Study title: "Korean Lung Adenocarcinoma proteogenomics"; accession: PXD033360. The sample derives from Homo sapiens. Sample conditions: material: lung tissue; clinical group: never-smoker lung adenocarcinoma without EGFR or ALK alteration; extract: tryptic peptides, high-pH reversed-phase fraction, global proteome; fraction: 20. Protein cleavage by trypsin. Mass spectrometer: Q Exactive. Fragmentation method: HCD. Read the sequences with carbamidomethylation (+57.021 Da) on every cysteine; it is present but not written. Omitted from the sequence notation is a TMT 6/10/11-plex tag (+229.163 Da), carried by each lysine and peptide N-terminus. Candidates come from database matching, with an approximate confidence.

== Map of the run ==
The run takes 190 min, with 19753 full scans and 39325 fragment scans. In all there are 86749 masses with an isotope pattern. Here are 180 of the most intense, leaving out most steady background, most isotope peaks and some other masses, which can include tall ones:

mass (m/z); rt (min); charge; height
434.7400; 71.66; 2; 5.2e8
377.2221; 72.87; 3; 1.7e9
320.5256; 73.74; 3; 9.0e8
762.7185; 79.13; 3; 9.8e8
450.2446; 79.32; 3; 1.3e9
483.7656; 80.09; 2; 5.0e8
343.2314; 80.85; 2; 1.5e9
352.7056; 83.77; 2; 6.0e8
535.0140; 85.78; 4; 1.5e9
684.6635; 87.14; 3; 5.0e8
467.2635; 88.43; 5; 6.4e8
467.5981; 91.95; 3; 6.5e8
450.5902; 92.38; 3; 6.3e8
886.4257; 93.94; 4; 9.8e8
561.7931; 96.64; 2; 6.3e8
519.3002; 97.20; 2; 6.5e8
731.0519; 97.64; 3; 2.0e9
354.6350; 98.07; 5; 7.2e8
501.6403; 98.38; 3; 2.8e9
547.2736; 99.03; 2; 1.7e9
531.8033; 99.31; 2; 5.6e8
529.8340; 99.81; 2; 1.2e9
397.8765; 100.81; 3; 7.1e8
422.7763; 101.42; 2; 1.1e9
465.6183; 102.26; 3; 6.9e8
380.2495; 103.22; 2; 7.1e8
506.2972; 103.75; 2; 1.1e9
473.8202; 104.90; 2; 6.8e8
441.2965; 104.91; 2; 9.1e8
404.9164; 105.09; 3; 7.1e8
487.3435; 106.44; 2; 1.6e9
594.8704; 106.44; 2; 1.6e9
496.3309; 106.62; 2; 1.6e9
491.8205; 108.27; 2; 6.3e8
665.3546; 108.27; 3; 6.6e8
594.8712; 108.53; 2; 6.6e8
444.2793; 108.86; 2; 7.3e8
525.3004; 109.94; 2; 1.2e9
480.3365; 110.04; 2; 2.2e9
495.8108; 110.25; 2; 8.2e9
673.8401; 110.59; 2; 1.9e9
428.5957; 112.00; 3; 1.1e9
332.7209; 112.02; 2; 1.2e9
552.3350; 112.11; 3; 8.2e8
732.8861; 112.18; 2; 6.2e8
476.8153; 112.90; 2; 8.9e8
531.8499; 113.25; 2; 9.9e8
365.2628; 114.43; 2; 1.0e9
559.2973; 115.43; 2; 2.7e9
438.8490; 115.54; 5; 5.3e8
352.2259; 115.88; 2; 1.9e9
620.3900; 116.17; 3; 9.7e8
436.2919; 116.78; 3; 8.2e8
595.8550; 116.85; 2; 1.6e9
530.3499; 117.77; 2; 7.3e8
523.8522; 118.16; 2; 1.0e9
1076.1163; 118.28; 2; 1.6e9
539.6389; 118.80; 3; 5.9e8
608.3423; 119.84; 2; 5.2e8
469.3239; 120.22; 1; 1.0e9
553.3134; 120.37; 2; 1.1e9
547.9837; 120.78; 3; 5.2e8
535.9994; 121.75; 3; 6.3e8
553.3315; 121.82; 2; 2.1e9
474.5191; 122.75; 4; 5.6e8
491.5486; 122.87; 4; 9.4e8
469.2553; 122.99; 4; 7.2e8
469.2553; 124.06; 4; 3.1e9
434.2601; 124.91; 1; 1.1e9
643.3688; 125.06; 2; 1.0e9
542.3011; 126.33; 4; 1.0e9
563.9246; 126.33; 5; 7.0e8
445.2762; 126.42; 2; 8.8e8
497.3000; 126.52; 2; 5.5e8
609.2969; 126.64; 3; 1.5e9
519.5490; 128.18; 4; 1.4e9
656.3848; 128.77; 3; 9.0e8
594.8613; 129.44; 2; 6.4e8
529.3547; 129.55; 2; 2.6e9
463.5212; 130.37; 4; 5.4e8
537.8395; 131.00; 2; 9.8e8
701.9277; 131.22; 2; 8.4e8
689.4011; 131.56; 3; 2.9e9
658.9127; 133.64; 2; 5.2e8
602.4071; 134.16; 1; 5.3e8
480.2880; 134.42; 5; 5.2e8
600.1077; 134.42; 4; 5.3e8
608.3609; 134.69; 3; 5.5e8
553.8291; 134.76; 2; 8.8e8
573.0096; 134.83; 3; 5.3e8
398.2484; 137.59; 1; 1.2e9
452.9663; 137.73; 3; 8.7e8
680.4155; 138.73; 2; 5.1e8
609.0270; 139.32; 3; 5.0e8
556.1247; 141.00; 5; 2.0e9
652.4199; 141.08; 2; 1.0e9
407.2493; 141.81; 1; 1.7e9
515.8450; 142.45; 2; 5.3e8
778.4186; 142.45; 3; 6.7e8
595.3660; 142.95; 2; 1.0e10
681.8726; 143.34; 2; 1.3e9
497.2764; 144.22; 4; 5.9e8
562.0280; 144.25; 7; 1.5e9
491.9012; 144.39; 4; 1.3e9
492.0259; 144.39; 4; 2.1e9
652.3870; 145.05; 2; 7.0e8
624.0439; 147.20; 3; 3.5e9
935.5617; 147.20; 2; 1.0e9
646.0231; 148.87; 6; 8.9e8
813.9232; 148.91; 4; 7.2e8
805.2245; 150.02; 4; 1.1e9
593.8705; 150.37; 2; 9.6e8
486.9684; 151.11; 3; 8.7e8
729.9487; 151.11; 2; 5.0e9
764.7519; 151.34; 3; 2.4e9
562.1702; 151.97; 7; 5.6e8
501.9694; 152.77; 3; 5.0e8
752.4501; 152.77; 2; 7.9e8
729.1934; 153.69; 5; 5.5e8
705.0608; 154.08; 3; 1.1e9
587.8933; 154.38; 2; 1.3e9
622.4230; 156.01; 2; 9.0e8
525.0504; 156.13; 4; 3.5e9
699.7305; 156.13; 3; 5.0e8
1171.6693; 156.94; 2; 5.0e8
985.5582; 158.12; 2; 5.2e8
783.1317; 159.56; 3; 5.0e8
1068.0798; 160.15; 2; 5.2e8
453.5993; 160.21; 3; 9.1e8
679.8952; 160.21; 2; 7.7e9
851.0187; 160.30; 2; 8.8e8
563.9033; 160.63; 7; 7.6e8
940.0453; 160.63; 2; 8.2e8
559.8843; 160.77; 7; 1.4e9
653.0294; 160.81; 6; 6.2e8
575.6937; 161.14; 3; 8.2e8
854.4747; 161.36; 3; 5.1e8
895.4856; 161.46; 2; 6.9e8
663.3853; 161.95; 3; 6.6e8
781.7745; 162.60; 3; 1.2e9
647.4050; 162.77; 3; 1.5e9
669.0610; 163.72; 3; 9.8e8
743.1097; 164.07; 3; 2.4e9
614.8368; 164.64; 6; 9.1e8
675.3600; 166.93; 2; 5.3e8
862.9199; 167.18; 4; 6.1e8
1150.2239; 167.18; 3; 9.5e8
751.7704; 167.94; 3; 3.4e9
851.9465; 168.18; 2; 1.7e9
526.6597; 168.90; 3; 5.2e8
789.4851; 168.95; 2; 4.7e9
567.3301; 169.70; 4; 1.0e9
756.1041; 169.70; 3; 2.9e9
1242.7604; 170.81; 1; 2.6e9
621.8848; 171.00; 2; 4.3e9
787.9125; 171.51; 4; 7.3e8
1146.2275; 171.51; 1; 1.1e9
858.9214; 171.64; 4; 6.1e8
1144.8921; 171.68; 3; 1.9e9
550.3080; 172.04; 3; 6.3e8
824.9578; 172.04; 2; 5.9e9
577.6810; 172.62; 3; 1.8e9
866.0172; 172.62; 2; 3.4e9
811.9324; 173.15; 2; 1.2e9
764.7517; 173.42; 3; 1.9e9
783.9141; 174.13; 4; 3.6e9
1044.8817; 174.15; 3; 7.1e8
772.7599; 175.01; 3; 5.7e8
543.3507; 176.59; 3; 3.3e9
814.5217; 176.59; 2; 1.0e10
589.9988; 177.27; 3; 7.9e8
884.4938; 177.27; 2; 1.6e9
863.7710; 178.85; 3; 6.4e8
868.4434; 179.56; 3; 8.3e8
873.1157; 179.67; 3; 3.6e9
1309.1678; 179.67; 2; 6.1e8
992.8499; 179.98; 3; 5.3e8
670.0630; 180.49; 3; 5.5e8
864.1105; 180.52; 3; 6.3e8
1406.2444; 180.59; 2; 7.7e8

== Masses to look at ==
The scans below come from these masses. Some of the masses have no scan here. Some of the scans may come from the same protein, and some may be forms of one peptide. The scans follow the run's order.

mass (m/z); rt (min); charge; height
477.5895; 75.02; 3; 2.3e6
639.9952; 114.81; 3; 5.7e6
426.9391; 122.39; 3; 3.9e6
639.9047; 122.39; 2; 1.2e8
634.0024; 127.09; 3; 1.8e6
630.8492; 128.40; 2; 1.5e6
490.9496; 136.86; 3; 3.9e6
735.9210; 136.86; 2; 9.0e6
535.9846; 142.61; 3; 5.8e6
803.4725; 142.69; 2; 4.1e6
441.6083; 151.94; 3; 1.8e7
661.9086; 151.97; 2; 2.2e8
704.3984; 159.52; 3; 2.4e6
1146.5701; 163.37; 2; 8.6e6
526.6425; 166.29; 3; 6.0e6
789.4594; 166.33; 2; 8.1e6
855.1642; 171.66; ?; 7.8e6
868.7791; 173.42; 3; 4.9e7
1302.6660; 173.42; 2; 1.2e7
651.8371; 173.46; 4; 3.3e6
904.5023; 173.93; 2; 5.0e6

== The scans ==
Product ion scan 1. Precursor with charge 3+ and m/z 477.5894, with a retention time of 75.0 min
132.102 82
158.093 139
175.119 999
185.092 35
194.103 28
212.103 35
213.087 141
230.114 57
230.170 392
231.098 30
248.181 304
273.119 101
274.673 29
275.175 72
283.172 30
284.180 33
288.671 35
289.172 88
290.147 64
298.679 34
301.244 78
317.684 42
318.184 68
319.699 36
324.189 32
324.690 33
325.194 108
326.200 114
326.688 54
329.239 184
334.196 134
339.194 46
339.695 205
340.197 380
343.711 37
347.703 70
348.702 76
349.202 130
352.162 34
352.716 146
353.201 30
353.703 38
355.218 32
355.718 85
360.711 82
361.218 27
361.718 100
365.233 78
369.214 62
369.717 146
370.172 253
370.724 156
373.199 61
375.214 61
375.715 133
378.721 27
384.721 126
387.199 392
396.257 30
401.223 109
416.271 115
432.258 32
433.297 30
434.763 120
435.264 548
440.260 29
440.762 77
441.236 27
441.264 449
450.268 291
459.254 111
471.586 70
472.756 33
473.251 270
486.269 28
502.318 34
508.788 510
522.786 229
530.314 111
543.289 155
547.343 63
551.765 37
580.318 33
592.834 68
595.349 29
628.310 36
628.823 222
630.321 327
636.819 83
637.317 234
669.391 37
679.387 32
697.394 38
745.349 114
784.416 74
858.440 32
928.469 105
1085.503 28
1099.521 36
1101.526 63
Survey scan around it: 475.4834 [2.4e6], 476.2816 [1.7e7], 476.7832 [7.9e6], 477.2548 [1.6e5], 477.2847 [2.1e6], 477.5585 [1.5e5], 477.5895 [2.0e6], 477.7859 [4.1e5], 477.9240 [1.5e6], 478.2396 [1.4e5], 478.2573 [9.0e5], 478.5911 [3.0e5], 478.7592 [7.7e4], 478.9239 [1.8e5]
Proposed sequence: VSNRDSGVPDR
Match confidence: confident
Could also be: none in contention
Annotation:
y1-NH3	158.093
y1	175.119
y3²⁺	194.103
cleaved tag	230.170
y2-NH3	273.119
y2	290.147
a1	301.244
b1	329.239
b4²⁺	343.711
y3-NH3	370.172
y3	387.199
b5²⁺	401.223
b2	416.271
p-H2O³⁺	471.586
b7²⁺	473.251
y4	486.269
a3	502.318
b8²⁺	522.786
b3	530.314
y5	543.289
y10²⁺	551.765
b10²⁺	628.823
y6	630.321
b4-NH3	669.391
y7	745.349
b5-NH3	784.416
b7-NH3	928.469
y10-NH3	1085.503

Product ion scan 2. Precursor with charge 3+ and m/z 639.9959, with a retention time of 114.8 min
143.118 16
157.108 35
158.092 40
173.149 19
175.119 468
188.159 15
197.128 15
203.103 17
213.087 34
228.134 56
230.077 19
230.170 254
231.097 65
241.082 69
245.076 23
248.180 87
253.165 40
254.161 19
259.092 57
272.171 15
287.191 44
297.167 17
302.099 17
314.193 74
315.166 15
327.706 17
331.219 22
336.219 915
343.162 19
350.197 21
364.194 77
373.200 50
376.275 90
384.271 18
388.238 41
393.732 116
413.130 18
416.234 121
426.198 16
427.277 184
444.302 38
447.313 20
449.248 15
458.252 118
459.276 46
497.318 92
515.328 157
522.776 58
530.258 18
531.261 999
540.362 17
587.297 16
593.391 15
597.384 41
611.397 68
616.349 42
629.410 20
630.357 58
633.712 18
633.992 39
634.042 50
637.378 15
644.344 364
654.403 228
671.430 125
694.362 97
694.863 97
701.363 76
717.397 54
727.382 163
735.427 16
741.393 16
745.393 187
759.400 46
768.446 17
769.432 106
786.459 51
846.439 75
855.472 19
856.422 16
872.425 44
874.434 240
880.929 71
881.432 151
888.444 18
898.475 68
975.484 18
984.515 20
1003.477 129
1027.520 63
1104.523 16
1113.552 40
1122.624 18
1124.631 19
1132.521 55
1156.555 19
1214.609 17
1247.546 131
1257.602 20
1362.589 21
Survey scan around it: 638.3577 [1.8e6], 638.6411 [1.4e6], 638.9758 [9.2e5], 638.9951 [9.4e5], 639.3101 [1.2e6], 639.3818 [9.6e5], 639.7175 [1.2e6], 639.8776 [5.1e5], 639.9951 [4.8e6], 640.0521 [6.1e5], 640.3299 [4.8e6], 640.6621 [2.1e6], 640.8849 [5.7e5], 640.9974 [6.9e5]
Proposed sequence: GEDLTEEEDGGIIRR
Match confidence: confident
Could also be: none in contention
Annotation:
y1-H2O	157.108
y1-NH3	158.092
y1	175.119
internal-TE-CO	203.103
internal-TE-H2O	213.087
internal-GGI	228.134
internal-DGG	230.077
cleaved tag	230.170
internal-TE	231.097
internal-EE-H2O	241.082
internal-ED	245.076
internal-EE	259.092
b1	287.191
internal-EDG	302.099
y2-NH3	314.193
y6-NH3²⁺	327.706
y2	331.219
y6²⁺	336.219
internal-DGGI	343.162
a2	388.238
y7²⁺	393.732
b2	416.234
y3-NH3	427.277
y3	444.302
y8-H2O²⁺	449.248
y8²⁺	458.252
y9²⁺	522.776
b3	531.261
y4-NH3	540.362
y10²⁺	587.297
y5-NH3	597.384
a4	616.349
p-H2O³⁺	633.992
b4	644.344
y6-NH3	654.403
y6	671.430
y12²⁺	694.362
y12²⁺ M+1	694.863
a5	717.397
b5-H2O	727.382
b5	745.393
y7-H2O	768.446
y7-NH3	769.432
y7	786.459
a6	846.439
b6-H2O	856.422
b14²⁺	872.425
b6	874.434
y8-NH3	898.475
a7	975.484
b7	1003.477
y9-NH3	1027.520
a8	1104.523
b8	1132.521
y10-NH3	1156.555
b9	1247.546
y11-NH3	1257.602

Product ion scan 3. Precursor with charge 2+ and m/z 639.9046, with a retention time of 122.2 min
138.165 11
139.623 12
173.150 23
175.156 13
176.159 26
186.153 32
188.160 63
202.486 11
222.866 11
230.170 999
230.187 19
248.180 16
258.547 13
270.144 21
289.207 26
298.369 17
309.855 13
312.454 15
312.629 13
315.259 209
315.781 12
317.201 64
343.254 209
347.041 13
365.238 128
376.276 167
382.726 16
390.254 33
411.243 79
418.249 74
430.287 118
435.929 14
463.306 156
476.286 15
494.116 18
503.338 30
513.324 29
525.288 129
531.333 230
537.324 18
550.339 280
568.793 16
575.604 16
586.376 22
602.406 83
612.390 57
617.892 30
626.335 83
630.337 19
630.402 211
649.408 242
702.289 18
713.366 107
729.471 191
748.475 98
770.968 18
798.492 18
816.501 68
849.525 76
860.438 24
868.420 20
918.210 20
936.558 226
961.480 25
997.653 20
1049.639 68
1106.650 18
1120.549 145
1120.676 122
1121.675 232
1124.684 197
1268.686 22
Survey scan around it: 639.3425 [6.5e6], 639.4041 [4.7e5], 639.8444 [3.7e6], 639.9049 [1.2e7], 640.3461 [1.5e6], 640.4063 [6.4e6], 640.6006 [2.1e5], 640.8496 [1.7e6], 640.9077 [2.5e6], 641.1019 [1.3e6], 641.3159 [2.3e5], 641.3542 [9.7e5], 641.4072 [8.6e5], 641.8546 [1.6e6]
Proposed sequence: ISTVVSSK
Match confidence: confident
Could also be: none in contention
Annotation:
cleaved tag	230.170
a1	315.259
b1	343.254
y1	376.276
b2	430.287
y2	463.306
a3	503.338
b3-H2O	513.324
b3	531.333
y3	550.339
a4	602.406
b4-H2O	612.390
b4	630.402
y4	649.408
b5	729.471
y5	748.475
b6-H2O	798.492
b6	816.501
y6	849.525
y7	936.558

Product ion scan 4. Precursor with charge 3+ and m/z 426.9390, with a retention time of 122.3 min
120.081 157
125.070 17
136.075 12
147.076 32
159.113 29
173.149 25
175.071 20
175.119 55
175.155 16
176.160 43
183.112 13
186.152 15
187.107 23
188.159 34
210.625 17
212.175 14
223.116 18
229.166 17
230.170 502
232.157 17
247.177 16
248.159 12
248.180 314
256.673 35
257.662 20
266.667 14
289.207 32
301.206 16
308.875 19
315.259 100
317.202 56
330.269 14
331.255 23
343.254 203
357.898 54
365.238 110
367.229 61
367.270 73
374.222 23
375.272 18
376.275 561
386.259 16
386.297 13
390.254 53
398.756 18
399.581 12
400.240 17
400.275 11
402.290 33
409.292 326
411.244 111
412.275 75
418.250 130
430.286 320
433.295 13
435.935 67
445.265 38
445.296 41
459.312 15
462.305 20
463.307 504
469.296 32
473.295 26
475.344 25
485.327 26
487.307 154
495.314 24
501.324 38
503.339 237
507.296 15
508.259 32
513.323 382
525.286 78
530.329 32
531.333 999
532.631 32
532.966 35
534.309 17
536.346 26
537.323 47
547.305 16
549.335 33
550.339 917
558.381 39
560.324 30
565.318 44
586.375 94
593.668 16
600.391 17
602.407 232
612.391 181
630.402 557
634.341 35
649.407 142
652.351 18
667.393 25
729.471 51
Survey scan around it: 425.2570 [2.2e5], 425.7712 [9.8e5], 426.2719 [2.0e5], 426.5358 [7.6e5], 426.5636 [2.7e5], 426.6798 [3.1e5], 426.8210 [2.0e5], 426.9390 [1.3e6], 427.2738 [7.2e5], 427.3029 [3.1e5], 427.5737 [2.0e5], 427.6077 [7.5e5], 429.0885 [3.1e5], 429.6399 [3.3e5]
The same neutral mass as scan 3, in a different charge state and at about the same time. The peaks in common include scan 3's b2, b3, b4, b5, y1, y2, y3 and y4.
Proposed sequence: ISTVVSSK
Match confidence: confident
Could also be: none in contention
Annotation:
internal-SS-CO	147.076
internal-VS-CO	159.113
internal-SS	175.071
internal-VS	187.107
cleaved tag	230.170
y2²⁺	232.157
y3-H2O²⁺	266.667
a1	315.259
b1	343.254
y1	376.275
a2	402.290
b2-H2O	412.275
b2	430.286
y2-H2O	445.296
y2	463.307
a3	503.339
b3-H2O	513.323
b3	531.333
y3	550.339
a4	602.407
b4-H2O	612.391
b4	630.402
y4	649.407
b5	729.471

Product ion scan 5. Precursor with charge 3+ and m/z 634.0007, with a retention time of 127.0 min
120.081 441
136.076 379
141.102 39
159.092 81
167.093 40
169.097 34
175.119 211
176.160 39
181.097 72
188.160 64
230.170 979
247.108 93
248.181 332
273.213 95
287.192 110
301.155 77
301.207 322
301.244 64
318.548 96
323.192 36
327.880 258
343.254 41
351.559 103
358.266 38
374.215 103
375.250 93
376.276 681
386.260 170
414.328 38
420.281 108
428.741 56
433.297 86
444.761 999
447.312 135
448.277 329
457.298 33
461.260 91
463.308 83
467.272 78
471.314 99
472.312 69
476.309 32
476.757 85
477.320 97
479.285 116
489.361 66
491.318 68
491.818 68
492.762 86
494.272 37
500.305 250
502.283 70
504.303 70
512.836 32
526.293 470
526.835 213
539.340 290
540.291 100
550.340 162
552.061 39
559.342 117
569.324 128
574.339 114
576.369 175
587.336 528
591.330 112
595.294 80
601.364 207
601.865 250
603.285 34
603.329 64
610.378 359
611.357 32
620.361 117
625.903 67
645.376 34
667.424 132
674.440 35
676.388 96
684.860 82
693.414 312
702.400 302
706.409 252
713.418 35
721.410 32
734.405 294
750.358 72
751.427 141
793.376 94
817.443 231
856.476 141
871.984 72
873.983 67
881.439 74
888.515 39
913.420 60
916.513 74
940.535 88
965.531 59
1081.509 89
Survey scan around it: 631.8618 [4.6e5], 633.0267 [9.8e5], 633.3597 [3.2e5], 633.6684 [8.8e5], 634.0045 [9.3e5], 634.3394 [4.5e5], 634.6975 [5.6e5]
Proposed sequence: GVNSFM(+15.99)VYM(+15.99)AYK
Match confidence: probable
Could also be: none in contention
Annotation:
imm F	120.081
imm Y	136.076
cleaved tag	230.170
b1	287.192
a2	358.266
y1	376.276
b2	386.260
a3	472.312
b3	500.305
y2	539.340
a4	559.342
b4-H2O	569.324
b4	587.336
y3	610.378
y4-CH4SO	693.414
a5	706.409
b5	734.405
b6-CH4SO	817.443
y5-CH4SO	856.476
b6	881.439
b7-CH4SO	916.513

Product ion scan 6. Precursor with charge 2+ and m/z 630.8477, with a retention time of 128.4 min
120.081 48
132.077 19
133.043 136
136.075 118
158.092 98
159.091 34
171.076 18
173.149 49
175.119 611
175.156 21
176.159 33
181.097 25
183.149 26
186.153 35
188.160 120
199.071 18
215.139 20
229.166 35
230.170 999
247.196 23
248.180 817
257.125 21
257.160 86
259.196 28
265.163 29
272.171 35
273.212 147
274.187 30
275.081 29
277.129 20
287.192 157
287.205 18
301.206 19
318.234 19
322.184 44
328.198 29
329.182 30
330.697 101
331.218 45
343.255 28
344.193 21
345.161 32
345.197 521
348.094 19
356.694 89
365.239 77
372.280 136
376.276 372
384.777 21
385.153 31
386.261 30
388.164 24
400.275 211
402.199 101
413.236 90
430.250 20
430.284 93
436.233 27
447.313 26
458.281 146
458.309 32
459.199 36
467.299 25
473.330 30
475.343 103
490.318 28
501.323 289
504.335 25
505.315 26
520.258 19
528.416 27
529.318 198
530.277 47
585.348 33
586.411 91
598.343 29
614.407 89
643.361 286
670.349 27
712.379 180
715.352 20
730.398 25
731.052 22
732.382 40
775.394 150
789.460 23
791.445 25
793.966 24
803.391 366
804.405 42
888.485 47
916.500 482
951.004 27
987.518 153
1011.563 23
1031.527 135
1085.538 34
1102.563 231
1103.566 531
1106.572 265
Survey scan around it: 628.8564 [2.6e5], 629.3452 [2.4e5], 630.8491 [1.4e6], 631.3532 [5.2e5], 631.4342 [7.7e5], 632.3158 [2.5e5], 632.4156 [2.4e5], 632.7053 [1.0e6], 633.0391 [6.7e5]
Proposed sequence: DIANCLAVR
Match confidence: confident
Could also be: none in contention
Annotation:
imm C(cam)	133.043
y1-NH3	158.092
y1	175.119
cleaved tag	230.170
y2-NH3	257.160
y2	274.187
y3-NH3	328.198
internal-CLA	345.161
b1	345.197
internal-NCL	388.164
a2	430.284
b2	458.281
y4	458.309
internal-IANC	459.199
a3	501.323
b3	529.318
b4	643.361
y6-NH3	715.352
y6	732.382
a5	775.394
b5	803.391
y8	916.500
b7	987.518

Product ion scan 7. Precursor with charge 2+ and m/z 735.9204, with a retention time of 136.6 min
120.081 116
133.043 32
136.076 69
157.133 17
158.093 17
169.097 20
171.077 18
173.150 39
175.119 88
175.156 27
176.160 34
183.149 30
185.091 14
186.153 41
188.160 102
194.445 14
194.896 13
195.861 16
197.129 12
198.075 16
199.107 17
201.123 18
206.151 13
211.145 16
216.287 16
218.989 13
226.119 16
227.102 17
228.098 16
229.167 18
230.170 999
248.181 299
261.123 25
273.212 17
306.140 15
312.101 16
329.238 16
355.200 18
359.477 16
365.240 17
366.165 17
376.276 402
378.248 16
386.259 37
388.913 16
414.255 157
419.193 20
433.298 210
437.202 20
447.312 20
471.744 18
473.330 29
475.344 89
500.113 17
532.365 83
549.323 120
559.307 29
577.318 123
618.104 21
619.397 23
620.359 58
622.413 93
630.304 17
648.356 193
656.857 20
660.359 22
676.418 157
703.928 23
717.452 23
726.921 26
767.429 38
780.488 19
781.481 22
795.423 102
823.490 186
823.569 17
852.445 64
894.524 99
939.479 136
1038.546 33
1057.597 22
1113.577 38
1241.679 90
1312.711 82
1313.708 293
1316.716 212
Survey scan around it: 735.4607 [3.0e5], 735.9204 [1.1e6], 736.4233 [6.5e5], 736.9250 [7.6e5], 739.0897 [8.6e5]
Proposed sequence: PSYAFGSVGK
Match confidence: confident
Could also be: none in contention
Annotation:
imm F	120.081
imm Y	136.076
cleaved tag	230.170
y1	376.276
a2	386.259
b2	414.255
y2	433.298
y3	532.365
a3	549.323
b3-H2O	559.307
b3	577.318
y4	619.397
a4	620.359
b4	648.356
y5	676.418
p-H2O²⁺	726.921
a5	767.429
b5	795.423
y6	823.490
b6	852.445
y7	894.524
b7	939.479
b8	1038.546
y8	1057.597

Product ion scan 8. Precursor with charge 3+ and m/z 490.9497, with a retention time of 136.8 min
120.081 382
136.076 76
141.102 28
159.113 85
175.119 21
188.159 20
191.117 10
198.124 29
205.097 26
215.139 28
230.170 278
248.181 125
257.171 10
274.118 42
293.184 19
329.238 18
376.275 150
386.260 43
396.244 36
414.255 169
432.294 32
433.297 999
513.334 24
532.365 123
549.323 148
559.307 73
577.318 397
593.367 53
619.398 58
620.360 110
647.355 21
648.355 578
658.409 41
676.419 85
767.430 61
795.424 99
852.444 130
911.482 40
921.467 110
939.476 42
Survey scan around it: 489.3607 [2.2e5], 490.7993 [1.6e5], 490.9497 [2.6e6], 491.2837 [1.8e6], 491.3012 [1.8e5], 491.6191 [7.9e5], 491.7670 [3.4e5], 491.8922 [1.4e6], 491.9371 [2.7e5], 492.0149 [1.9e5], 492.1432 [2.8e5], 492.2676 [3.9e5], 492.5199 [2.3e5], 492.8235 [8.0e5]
The same neutral mass as scan 7, at another charge and at about the same time. Recurring here: that scan's b5, b6, b7, y1, y2, y3, y4 and y5.
Proposed sequence: PSYAFGSVGK
Match confidence: confident
Could also be: none in contention
Annotation:
imm F	120.081
imm Y	136.076
internal-FG	205.097
cleaved tag	230.170
y1	376.275
a2	386.260
b2-H2O	396.244
b2	414.255
y2	433.297
y3	532.365
a3	549.323
b3-H2O	559.307
b3	577.318
y4	619.398
a4	620.360
b4	648.355
y5-H2O	658.409
y5	676.419
a5	767.430
b5	795.424
b6	852.444
a7	911.482
b7-H2O	921.467
b7	939.476

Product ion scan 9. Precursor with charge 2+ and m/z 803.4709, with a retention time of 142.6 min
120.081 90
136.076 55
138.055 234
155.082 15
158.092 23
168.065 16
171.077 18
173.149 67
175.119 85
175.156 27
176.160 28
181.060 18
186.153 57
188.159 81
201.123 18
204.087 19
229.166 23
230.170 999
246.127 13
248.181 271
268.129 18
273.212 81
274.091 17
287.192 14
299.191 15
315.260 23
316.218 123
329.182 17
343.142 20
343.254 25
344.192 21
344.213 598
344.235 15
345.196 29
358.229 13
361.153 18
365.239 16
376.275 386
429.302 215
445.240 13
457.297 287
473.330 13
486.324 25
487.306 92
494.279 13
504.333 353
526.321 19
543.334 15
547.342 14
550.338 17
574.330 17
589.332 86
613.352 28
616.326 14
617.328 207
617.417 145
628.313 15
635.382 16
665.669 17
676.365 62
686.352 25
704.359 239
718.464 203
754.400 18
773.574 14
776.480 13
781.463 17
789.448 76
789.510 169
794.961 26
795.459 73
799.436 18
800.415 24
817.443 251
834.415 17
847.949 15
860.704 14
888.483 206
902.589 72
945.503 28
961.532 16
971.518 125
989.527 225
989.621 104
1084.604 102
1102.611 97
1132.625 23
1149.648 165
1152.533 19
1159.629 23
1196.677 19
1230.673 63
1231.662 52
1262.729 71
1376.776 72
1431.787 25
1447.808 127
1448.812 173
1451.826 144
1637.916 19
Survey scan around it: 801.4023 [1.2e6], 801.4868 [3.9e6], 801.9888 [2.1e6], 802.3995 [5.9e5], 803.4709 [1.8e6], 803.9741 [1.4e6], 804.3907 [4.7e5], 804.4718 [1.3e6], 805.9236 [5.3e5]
Proposed sequence: NICSLATIQK
Match confidence: confident
Could also be: none in contention
Annotation:
internal-SL	201.123
cleaved tag	230.170
a1	316.218
internal-ICS-H2O	343.142
b1	344.213
internal-ICS	361.153
y1	376.275
a2	429.302
b2	457.297
y2-H2O	486.324
y2-NH3	487.306
y2	504.333
a3	589.332
b3	617.328
y3	617.417
a4	676.365
b4-H2O	686.352
b4	704.359
y4	718.464
a5	789.448
y5	789.510
p-NH3²⁺	794.961
b5-H2O	799.436
b5-NH3	800.415
b5	817.443
b6	888.483
y6	902.589
a7	961.532
b7-H2O	971.518
b7	989.527
y7	989.621
b8-H2O	1084.604
b8	1102.611
y8-NH3	1132.625
y8	1149.648
b9	1230.673
y9	1262.729

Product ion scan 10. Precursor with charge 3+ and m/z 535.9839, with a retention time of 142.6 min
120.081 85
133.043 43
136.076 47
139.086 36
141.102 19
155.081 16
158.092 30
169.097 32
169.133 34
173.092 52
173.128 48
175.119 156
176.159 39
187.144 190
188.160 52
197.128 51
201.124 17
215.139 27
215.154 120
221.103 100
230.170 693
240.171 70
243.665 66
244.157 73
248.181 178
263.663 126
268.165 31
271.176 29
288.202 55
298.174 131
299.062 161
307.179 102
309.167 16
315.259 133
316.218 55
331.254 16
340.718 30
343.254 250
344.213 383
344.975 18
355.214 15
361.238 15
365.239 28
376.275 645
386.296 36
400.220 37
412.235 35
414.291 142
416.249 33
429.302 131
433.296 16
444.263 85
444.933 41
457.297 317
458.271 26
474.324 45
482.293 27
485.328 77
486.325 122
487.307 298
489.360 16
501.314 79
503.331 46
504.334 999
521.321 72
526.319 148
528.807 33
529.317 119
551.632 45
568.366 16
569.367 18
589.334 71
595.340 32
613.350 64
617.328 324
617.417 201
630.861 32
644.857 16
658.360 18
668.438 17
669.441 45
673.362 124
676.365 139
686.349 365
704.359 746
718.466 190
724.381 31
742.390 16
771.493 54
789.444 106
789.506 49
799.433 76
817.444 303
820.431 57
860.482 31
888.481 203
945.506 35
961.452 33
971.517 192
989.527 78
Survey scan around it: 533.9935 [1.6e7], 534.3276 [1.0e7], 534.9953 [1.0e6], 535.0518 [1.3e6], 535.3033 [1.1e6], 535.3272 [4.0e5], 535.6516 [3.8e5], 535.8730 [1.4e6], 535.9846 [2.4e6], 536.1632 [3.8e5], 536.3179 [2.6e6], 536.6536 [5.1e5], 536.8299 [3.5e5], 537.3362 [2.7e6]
Same neutral mass as scan 9, at another charge and at about the same time. The peaks in common include scan 9's b5, b6, b7, y1, y2, y3, y4 and y5.
Proposed sequence: NICSLATIQK
Match confidence: confident
Could also be: none in contention
Annotation:
imm C(cam)	133.043
internal-AT-H2O	155.081
internal-AT	173.092
internal-SL-CO	173.128
internal-TI-CO	187.144
internal-TI-H2O	197.128
internal-SL	201.124
internal-TI	215.139
cleaved tag	230.170
y2-NH3²⁺	244.157
a1	316.218
b1	344.213
y1	376.275
a2	429.302
b2	457.297
y2-H2O	486.325
y2-NH3	487.307
y2	504.334
a3	589.334
b3	617.328
y3	617.417
a4	676.365
b4-H2O	686.349
b4	704.359
y4	718.466
y5-H2O	771.493
a5	789.444
y5	789.506
b5-H2O	799.433
b5	817.444
a6	860.482
b6	888.481
b7-H2O	971.517
b7	989.527

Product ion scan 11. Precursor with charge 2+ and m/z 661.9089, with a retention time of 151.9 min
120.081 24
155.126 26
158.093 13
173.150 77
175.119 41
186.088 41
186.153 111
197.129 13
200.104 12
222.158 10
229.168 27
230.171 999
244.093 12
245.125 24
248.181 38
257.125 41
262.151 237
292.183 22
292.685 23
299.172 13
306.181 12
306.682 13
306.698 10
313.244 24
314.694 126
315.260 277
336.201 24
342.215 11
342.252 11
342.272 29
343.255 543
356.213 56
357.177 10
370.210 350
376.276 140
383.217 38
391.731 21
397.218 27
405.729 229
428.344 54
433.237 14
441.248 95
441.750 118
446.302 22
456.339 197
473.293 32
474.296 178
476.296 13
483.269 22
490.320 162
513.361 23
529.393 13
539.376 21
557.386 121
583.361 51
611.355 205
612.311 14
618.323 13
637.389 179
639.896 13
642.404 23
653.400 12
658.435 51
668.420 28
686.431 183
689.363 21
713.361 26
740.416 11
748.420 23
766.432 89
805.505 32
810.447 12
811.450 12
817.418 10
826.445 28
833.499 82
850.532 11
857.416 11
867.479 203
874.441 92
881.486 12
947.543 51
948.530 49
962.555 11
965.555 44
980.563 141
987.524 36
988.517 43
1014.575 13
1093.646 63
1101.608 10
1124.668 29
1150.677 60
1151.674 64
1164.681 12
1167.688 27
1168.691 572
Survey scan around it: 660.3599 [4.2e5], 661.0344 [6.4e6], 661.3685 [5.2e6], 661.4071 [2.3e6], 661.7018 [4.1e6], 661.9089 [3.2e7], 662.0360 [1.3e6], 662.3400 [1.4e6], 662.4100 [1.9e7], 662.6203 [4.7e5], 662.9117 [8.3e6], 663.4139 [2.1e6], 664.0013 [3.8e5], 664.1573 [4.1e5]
Proposed sequence: LLTEFNK
Match confidence: confident
Could also be: none in contention
Annotation:
imm F	120.081
cleaved tag	230.171
a1	315.260
b1	343.255
y1	376.276
a2	428.344
b2	456.339
y2-NH3	473.293
y2	490.320
a3	529.393
b3-H2O	539.376
b3	557.386
y3	637.389
p-NH3²⁺	653.400
a4	658.435
b4-H2O	668.420
b4	686.431
y4-H2O	748.420
y4	766.432
a5	805.505
b5	833.499
y5	867.479
b6	947.543
y6-H2O	962.555
y6	980.563
Another precursor seems to contribute: LMHQAALLGQALQDSR (3+), giving y1 175.119, y2 262.151, b2 474.296, b3 611.355, y5 618.323, y6 689.363, b5 810.447, y7 817.418, y8 874.441, b6 881.486, y9 987.524, b9 1164.681

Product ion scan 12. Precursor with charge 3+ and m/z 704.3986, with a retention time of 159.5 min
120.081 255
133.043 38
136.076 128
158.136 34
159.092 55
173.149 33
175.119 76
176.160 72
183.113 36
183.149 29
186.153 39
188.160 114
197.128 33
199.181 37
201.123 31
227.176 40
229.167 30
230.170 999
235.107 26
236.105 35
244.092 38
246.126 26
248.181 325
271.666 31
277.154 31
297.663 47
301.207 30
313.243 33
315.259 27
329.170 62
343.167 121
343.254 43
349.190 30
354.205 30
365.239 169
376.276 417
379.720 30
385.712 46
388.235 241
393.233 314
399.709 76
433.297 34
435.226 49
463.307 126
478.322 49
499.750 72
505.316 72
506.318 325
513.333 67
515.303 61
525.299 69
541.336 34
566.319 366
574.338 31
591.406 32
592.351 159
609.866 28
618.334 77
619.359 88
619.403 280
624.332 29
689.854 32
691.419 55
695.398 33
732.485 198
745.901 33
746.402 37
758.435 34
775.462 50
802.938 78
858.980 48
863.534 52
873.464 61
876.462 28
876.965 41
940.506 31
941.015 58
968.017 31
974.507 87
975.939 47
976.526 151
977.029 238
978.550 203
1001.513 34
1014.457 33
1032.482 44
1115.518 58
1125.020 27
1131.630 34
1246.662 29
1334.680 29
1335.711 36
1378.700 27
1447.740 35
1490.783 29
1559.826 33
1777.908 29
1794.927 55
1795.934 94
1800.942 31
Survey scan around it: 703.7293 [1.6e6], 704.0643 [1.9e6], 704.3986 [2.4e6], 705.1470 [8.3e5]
Proposed sequence: YIILM(+15.99)TLQDRNEK
Match confidence: probable
Could also be: none in contention
Annotation:
imm Y	136.076
cleaved tag	230.170
a1	365.239
y1	376.276
y4-NH3²⁺	379.720
y4²⁺	388.235
b1	393.233
a2	478.322
y2	505.316
b2	506.318
y7²⁺	566.319
a3	591.406
y3	619.359
b3	619.403
b4	732.485
y4-NH3	758.435
y4	775.462
y5-NH3	873.464
y6-NH3	1001.513
y7	1131.630

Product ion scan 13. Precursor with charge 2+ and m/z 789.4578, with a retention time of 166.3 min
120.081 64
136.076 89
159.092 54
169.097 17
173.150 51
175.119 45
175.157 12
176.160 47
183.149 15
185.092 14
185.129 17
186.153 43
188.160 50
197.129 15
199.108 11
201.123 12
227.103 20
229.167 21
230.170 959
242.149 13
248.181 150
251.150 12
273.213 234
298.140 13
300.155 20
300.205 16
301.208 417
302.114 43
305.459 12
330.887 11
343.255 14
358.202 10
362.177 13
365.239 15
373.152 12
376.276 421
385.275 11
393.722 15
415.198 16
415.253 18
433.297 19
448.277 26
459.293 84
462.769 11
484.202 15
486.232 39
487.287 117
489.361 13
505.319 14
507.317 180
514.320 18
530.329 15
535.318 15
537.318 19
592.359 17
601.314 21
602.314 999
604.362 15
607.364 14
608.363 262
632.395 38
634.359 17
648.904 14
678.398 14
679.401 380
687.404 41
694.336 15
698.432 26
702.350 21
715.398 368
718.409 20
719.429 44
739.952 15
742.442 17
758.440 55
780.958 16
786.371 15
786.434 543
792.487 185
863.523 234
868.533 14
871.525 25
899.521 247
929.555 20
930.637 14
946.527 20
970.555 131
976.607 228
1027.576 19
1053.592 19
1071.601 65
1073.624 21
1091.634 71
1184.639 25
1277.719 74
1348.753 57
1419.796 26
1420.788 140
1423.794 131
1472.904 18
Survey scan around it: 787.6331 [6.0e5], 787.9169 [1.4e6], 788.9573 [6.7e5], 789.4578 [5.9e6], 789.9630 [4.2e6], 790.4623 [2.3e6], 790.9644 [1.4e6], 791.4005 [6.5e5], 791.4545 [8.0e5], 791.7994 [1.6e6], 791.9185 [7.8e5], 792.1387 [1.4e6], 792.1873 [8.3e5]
Proposed sequence: AWDIAIATMK
Match confidence: confident
Could also be: none in contention
Annotation:
imm W	159.092
internal-IA	185.129
cleaved tag	230.170
a1	273.213
internal-DIA	300.155
b1	301.208
internal-WD	302.114
y1	376.276
internal-WDI	415.198
a2	459.293
internal-WDIA	486.232
b2	487.287
y2	507.317
y8-H2O²⁺	537.318
b3	602.314
y3	608.363
y4	679.401
a4	687.404
b4	715.398
a5	758.440
b5	786.434
y5	792.487
y6	863.523
a6	871.525
b6	899.521
b7	970.555
y7	976.607
b8-H2O	1053.592
b8	1071.601
y8-H2O	1073.624
y8	1091.634
b9-H2O	1184.639
y9	1277.719

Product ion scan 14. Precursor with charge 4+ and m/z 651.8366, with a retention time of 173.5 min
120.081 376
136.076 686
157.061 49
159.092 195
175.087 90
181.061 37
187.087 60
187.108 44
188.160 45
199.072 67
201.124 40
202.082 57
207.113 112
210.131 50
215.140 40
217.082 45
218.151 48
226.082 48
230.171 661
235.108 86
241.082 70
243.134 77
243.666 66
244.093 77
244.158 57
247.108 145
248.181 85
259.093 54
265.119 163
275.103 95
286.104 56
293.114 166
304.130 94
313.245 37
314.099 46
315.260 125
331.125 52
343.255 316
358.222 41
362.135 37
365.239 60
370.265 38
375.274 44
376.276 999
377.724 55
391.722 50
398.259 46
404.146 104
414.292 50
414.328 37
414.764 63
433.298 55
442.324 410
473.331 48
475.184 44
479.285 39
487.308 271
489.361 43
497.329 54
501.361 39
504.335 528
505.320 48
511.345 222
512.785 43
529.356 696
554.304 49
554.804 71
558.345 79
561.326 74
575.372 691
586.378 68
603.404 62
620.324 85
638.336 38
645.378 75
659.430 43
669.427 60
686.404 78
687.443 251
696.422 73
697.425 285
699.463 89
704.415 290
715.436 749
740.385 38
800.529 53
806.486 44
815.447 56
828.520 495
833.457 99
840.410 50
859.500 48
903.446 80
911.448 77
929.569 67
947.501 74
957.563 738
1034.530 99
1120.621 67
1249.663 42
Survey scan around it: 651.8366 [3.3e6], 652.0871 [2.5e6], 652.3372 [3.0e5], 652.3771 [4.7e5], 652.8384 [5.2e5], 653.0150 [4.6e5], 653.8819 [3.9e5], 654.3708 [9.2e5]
Proposed sequence: IVSWLEYESSFSNEEAQK
Match confidence: confident
Could also be: none in contention
Annotation:
imm F	120.081
imm Y	136.076
imm W	159.092
internal-VS	187.108
internal-ES-H2O	199.072
internal-SN	202.082
internal-SF-CO	207.113
internal-LE-CO	215.140
internal-ES	217.082
internal-NE-H2O	226.082
cleaved tag	230.171
internal-SF	235.108
internal-EE-H2O	241.082
internal-LE	243.134
internal-NE	244.093
y2-NH3²⁺	244.158
internal-EE	259.093
internal-EY-CO	265.119
internal-EY-H2O	275.103
internal-EY	293.114
a1	315.260
internal-SNE	331.125
b1	343.255
y1	376.276
a2	414.328
b2	442.324
y2-NH3	487.308
a3	501.361
y2	504.335
b3-H2O	511.345
b3	529.356
y3-NH3	558.345
y3	575.372
y4-H2O	686.404
a4	687.443
b4-H2O	697.425
y4	704.415
b4	715.436
a5	800.529
y5-H2O	815.447
b5	828.520
y5	833.457
a6	929.569
y6	947.501
b6	957.563
y7	1034.530
b7	1120.621
b8	1249.663

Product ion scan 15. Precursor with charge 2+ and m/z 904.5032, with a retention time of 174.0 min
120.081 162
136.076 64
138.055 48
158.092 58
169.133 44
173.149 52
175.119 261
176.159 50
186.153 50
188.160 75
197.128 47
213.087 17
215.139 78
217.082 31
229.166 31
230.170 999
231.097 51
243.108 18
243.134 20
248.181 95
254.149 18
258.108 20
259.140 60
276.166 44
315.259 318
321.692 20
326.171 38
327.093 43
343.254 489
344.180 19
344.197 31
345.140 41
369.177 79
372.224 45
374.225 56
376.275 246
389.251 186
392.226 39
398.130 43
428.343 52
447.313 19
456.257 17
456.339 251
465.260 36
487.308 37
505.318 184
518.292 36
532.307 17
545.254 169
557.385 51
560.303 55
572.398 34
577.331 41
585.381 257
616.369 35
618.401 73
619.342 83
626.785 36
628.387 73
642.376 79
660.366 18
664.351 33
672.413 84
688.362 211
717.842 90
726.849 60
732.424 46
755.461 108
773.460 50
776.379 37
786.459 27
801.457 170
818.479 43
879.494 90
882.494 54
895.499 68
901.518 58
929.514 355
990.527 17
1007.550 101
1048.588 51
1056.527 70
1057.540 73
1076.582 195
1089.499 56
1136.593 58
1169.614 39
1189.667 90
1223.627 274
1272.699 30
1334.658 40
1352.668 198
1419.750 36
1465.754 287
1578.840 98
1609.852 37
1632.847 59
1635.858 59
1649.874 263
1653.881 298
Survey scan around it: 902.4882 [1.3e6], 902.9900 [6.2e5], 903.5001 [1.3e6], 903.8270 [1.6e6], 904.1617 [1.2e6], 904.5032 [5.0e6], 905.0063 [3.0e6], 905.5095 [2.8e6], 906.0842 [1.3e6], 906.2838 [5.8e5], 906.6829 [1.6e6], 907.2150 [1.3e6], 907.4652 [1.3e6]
Proposed sequence: LLESEQFLTELTR
Match confidence: confident
Could also be: none in contention
Annotation:
imm F	120.081
y1-NH3	158.092
y1	175.119
internal-LT-H2O	197.128
internal-TE-H2O	213.087
internal-LT	215.139
internal-ES	217.082
cleaved tag	230.170
internal-TE	231.097
internal-LE	243.134
internal-EQ	258.108
y2-NH3	259.140
y2	276.166
a1	315.259
internal-LTE-H2O	326.171
b1	343.254
internal-LTE	344.180
internal-SEQ	345.140
y3-NH3	372.224
y3	389.251
a2	428.343
b2	456.339
y4	518.292
a3	557.385
b3	585.381
y5	619.342
b4	672.413
y6	732.424
a5	773.460
b5	801.457
y7	879.494
p-H2O²⁺	895.499
a6	901.518
b6	929.514
y8-NH3	990.527
y8	1007.550
a7	1048.588
b7	1076.582
y9	1136.593
b8	1189.667
y10	1223.627
b9-H2O	1272.699
y11-H2O	1334.658
y11	1352.668
b10	1419.750
y12	1465.754

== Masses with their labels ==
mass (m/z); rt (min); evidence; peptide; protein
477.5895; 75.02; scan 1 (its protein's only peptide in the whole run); VSNRDSGVPDR; IGKV2-30 (rests on one peptide)
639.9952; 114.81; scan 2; GEDLTEEEDGGIIRR; FKBP4
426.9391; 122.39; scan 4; ISTVVSSK; SRP14
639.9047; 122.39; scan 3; ISTVVSSK; SRP14
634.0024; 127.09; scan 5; GVNSFM(+15.99)VYM(+15.99)AYK; DPYSL3
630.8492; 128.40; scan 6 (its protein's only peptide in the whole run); DIANCLAVR; SNX16 (rests on one peptide)
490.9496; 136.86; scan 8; PSYAFGSVGK; FKBP4
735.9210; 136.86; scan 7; PSYAFGSVGK; FKBP4
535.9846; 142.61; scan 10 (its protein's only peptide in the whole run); NICSLATIQK; WIPI2 (rests on one peptide)
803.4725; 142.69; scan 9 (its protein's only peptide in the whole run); NICSLATIQK; WIPI2 (rests on one peptide)
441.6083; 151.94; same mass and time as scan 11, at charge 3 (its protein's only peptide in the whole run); LLTEFNK; SERPINB3 (or a close relative) (rests on one peptide)
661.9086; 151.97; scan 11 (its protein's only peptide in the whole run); LLTEFNK; SERPINB3 (or a close relative) (rests on one peptide)
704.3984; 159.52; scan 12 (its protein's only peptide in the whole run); YIILM(+15.99)TLQDRNEK; ME3 (rests on one peptide)
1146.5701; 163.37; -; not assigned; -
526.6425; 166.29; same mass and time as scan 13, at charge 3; AWDIAIATMK; FKBP4
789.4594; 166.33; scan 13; AWDIAIATMK; FKBP4
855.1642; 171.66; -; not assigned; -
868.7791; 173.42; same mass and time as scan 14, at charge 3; IVSWLEYESSFSNEEAQK; FKBP4
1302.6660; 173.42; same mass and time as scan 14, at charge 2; IVSWLEYESSFSNEEAQK; FKBP4
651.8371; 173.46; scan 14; IVSWLEYESSFSNEEAQK; FKBP4
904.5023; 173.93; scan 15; LLESEQFLTELTR; SRP14

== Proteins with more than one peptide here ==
- Scans 2, 7, 8, 13 and 14: 4 peptides of Peptidyl-prolyl cis-trans isomerase FKBP4 (FKBP4, Q02790). These scans cover residues 89-98, 139-153, 223-232 and 296-313 of its 459 residues.
- Scans 3, 4 and 15: 2 peptides of Signal recognition particle 14 kDa protein (SRP14, P37108). These scans cover residues 3-15 and 67-74 of its 136 residues.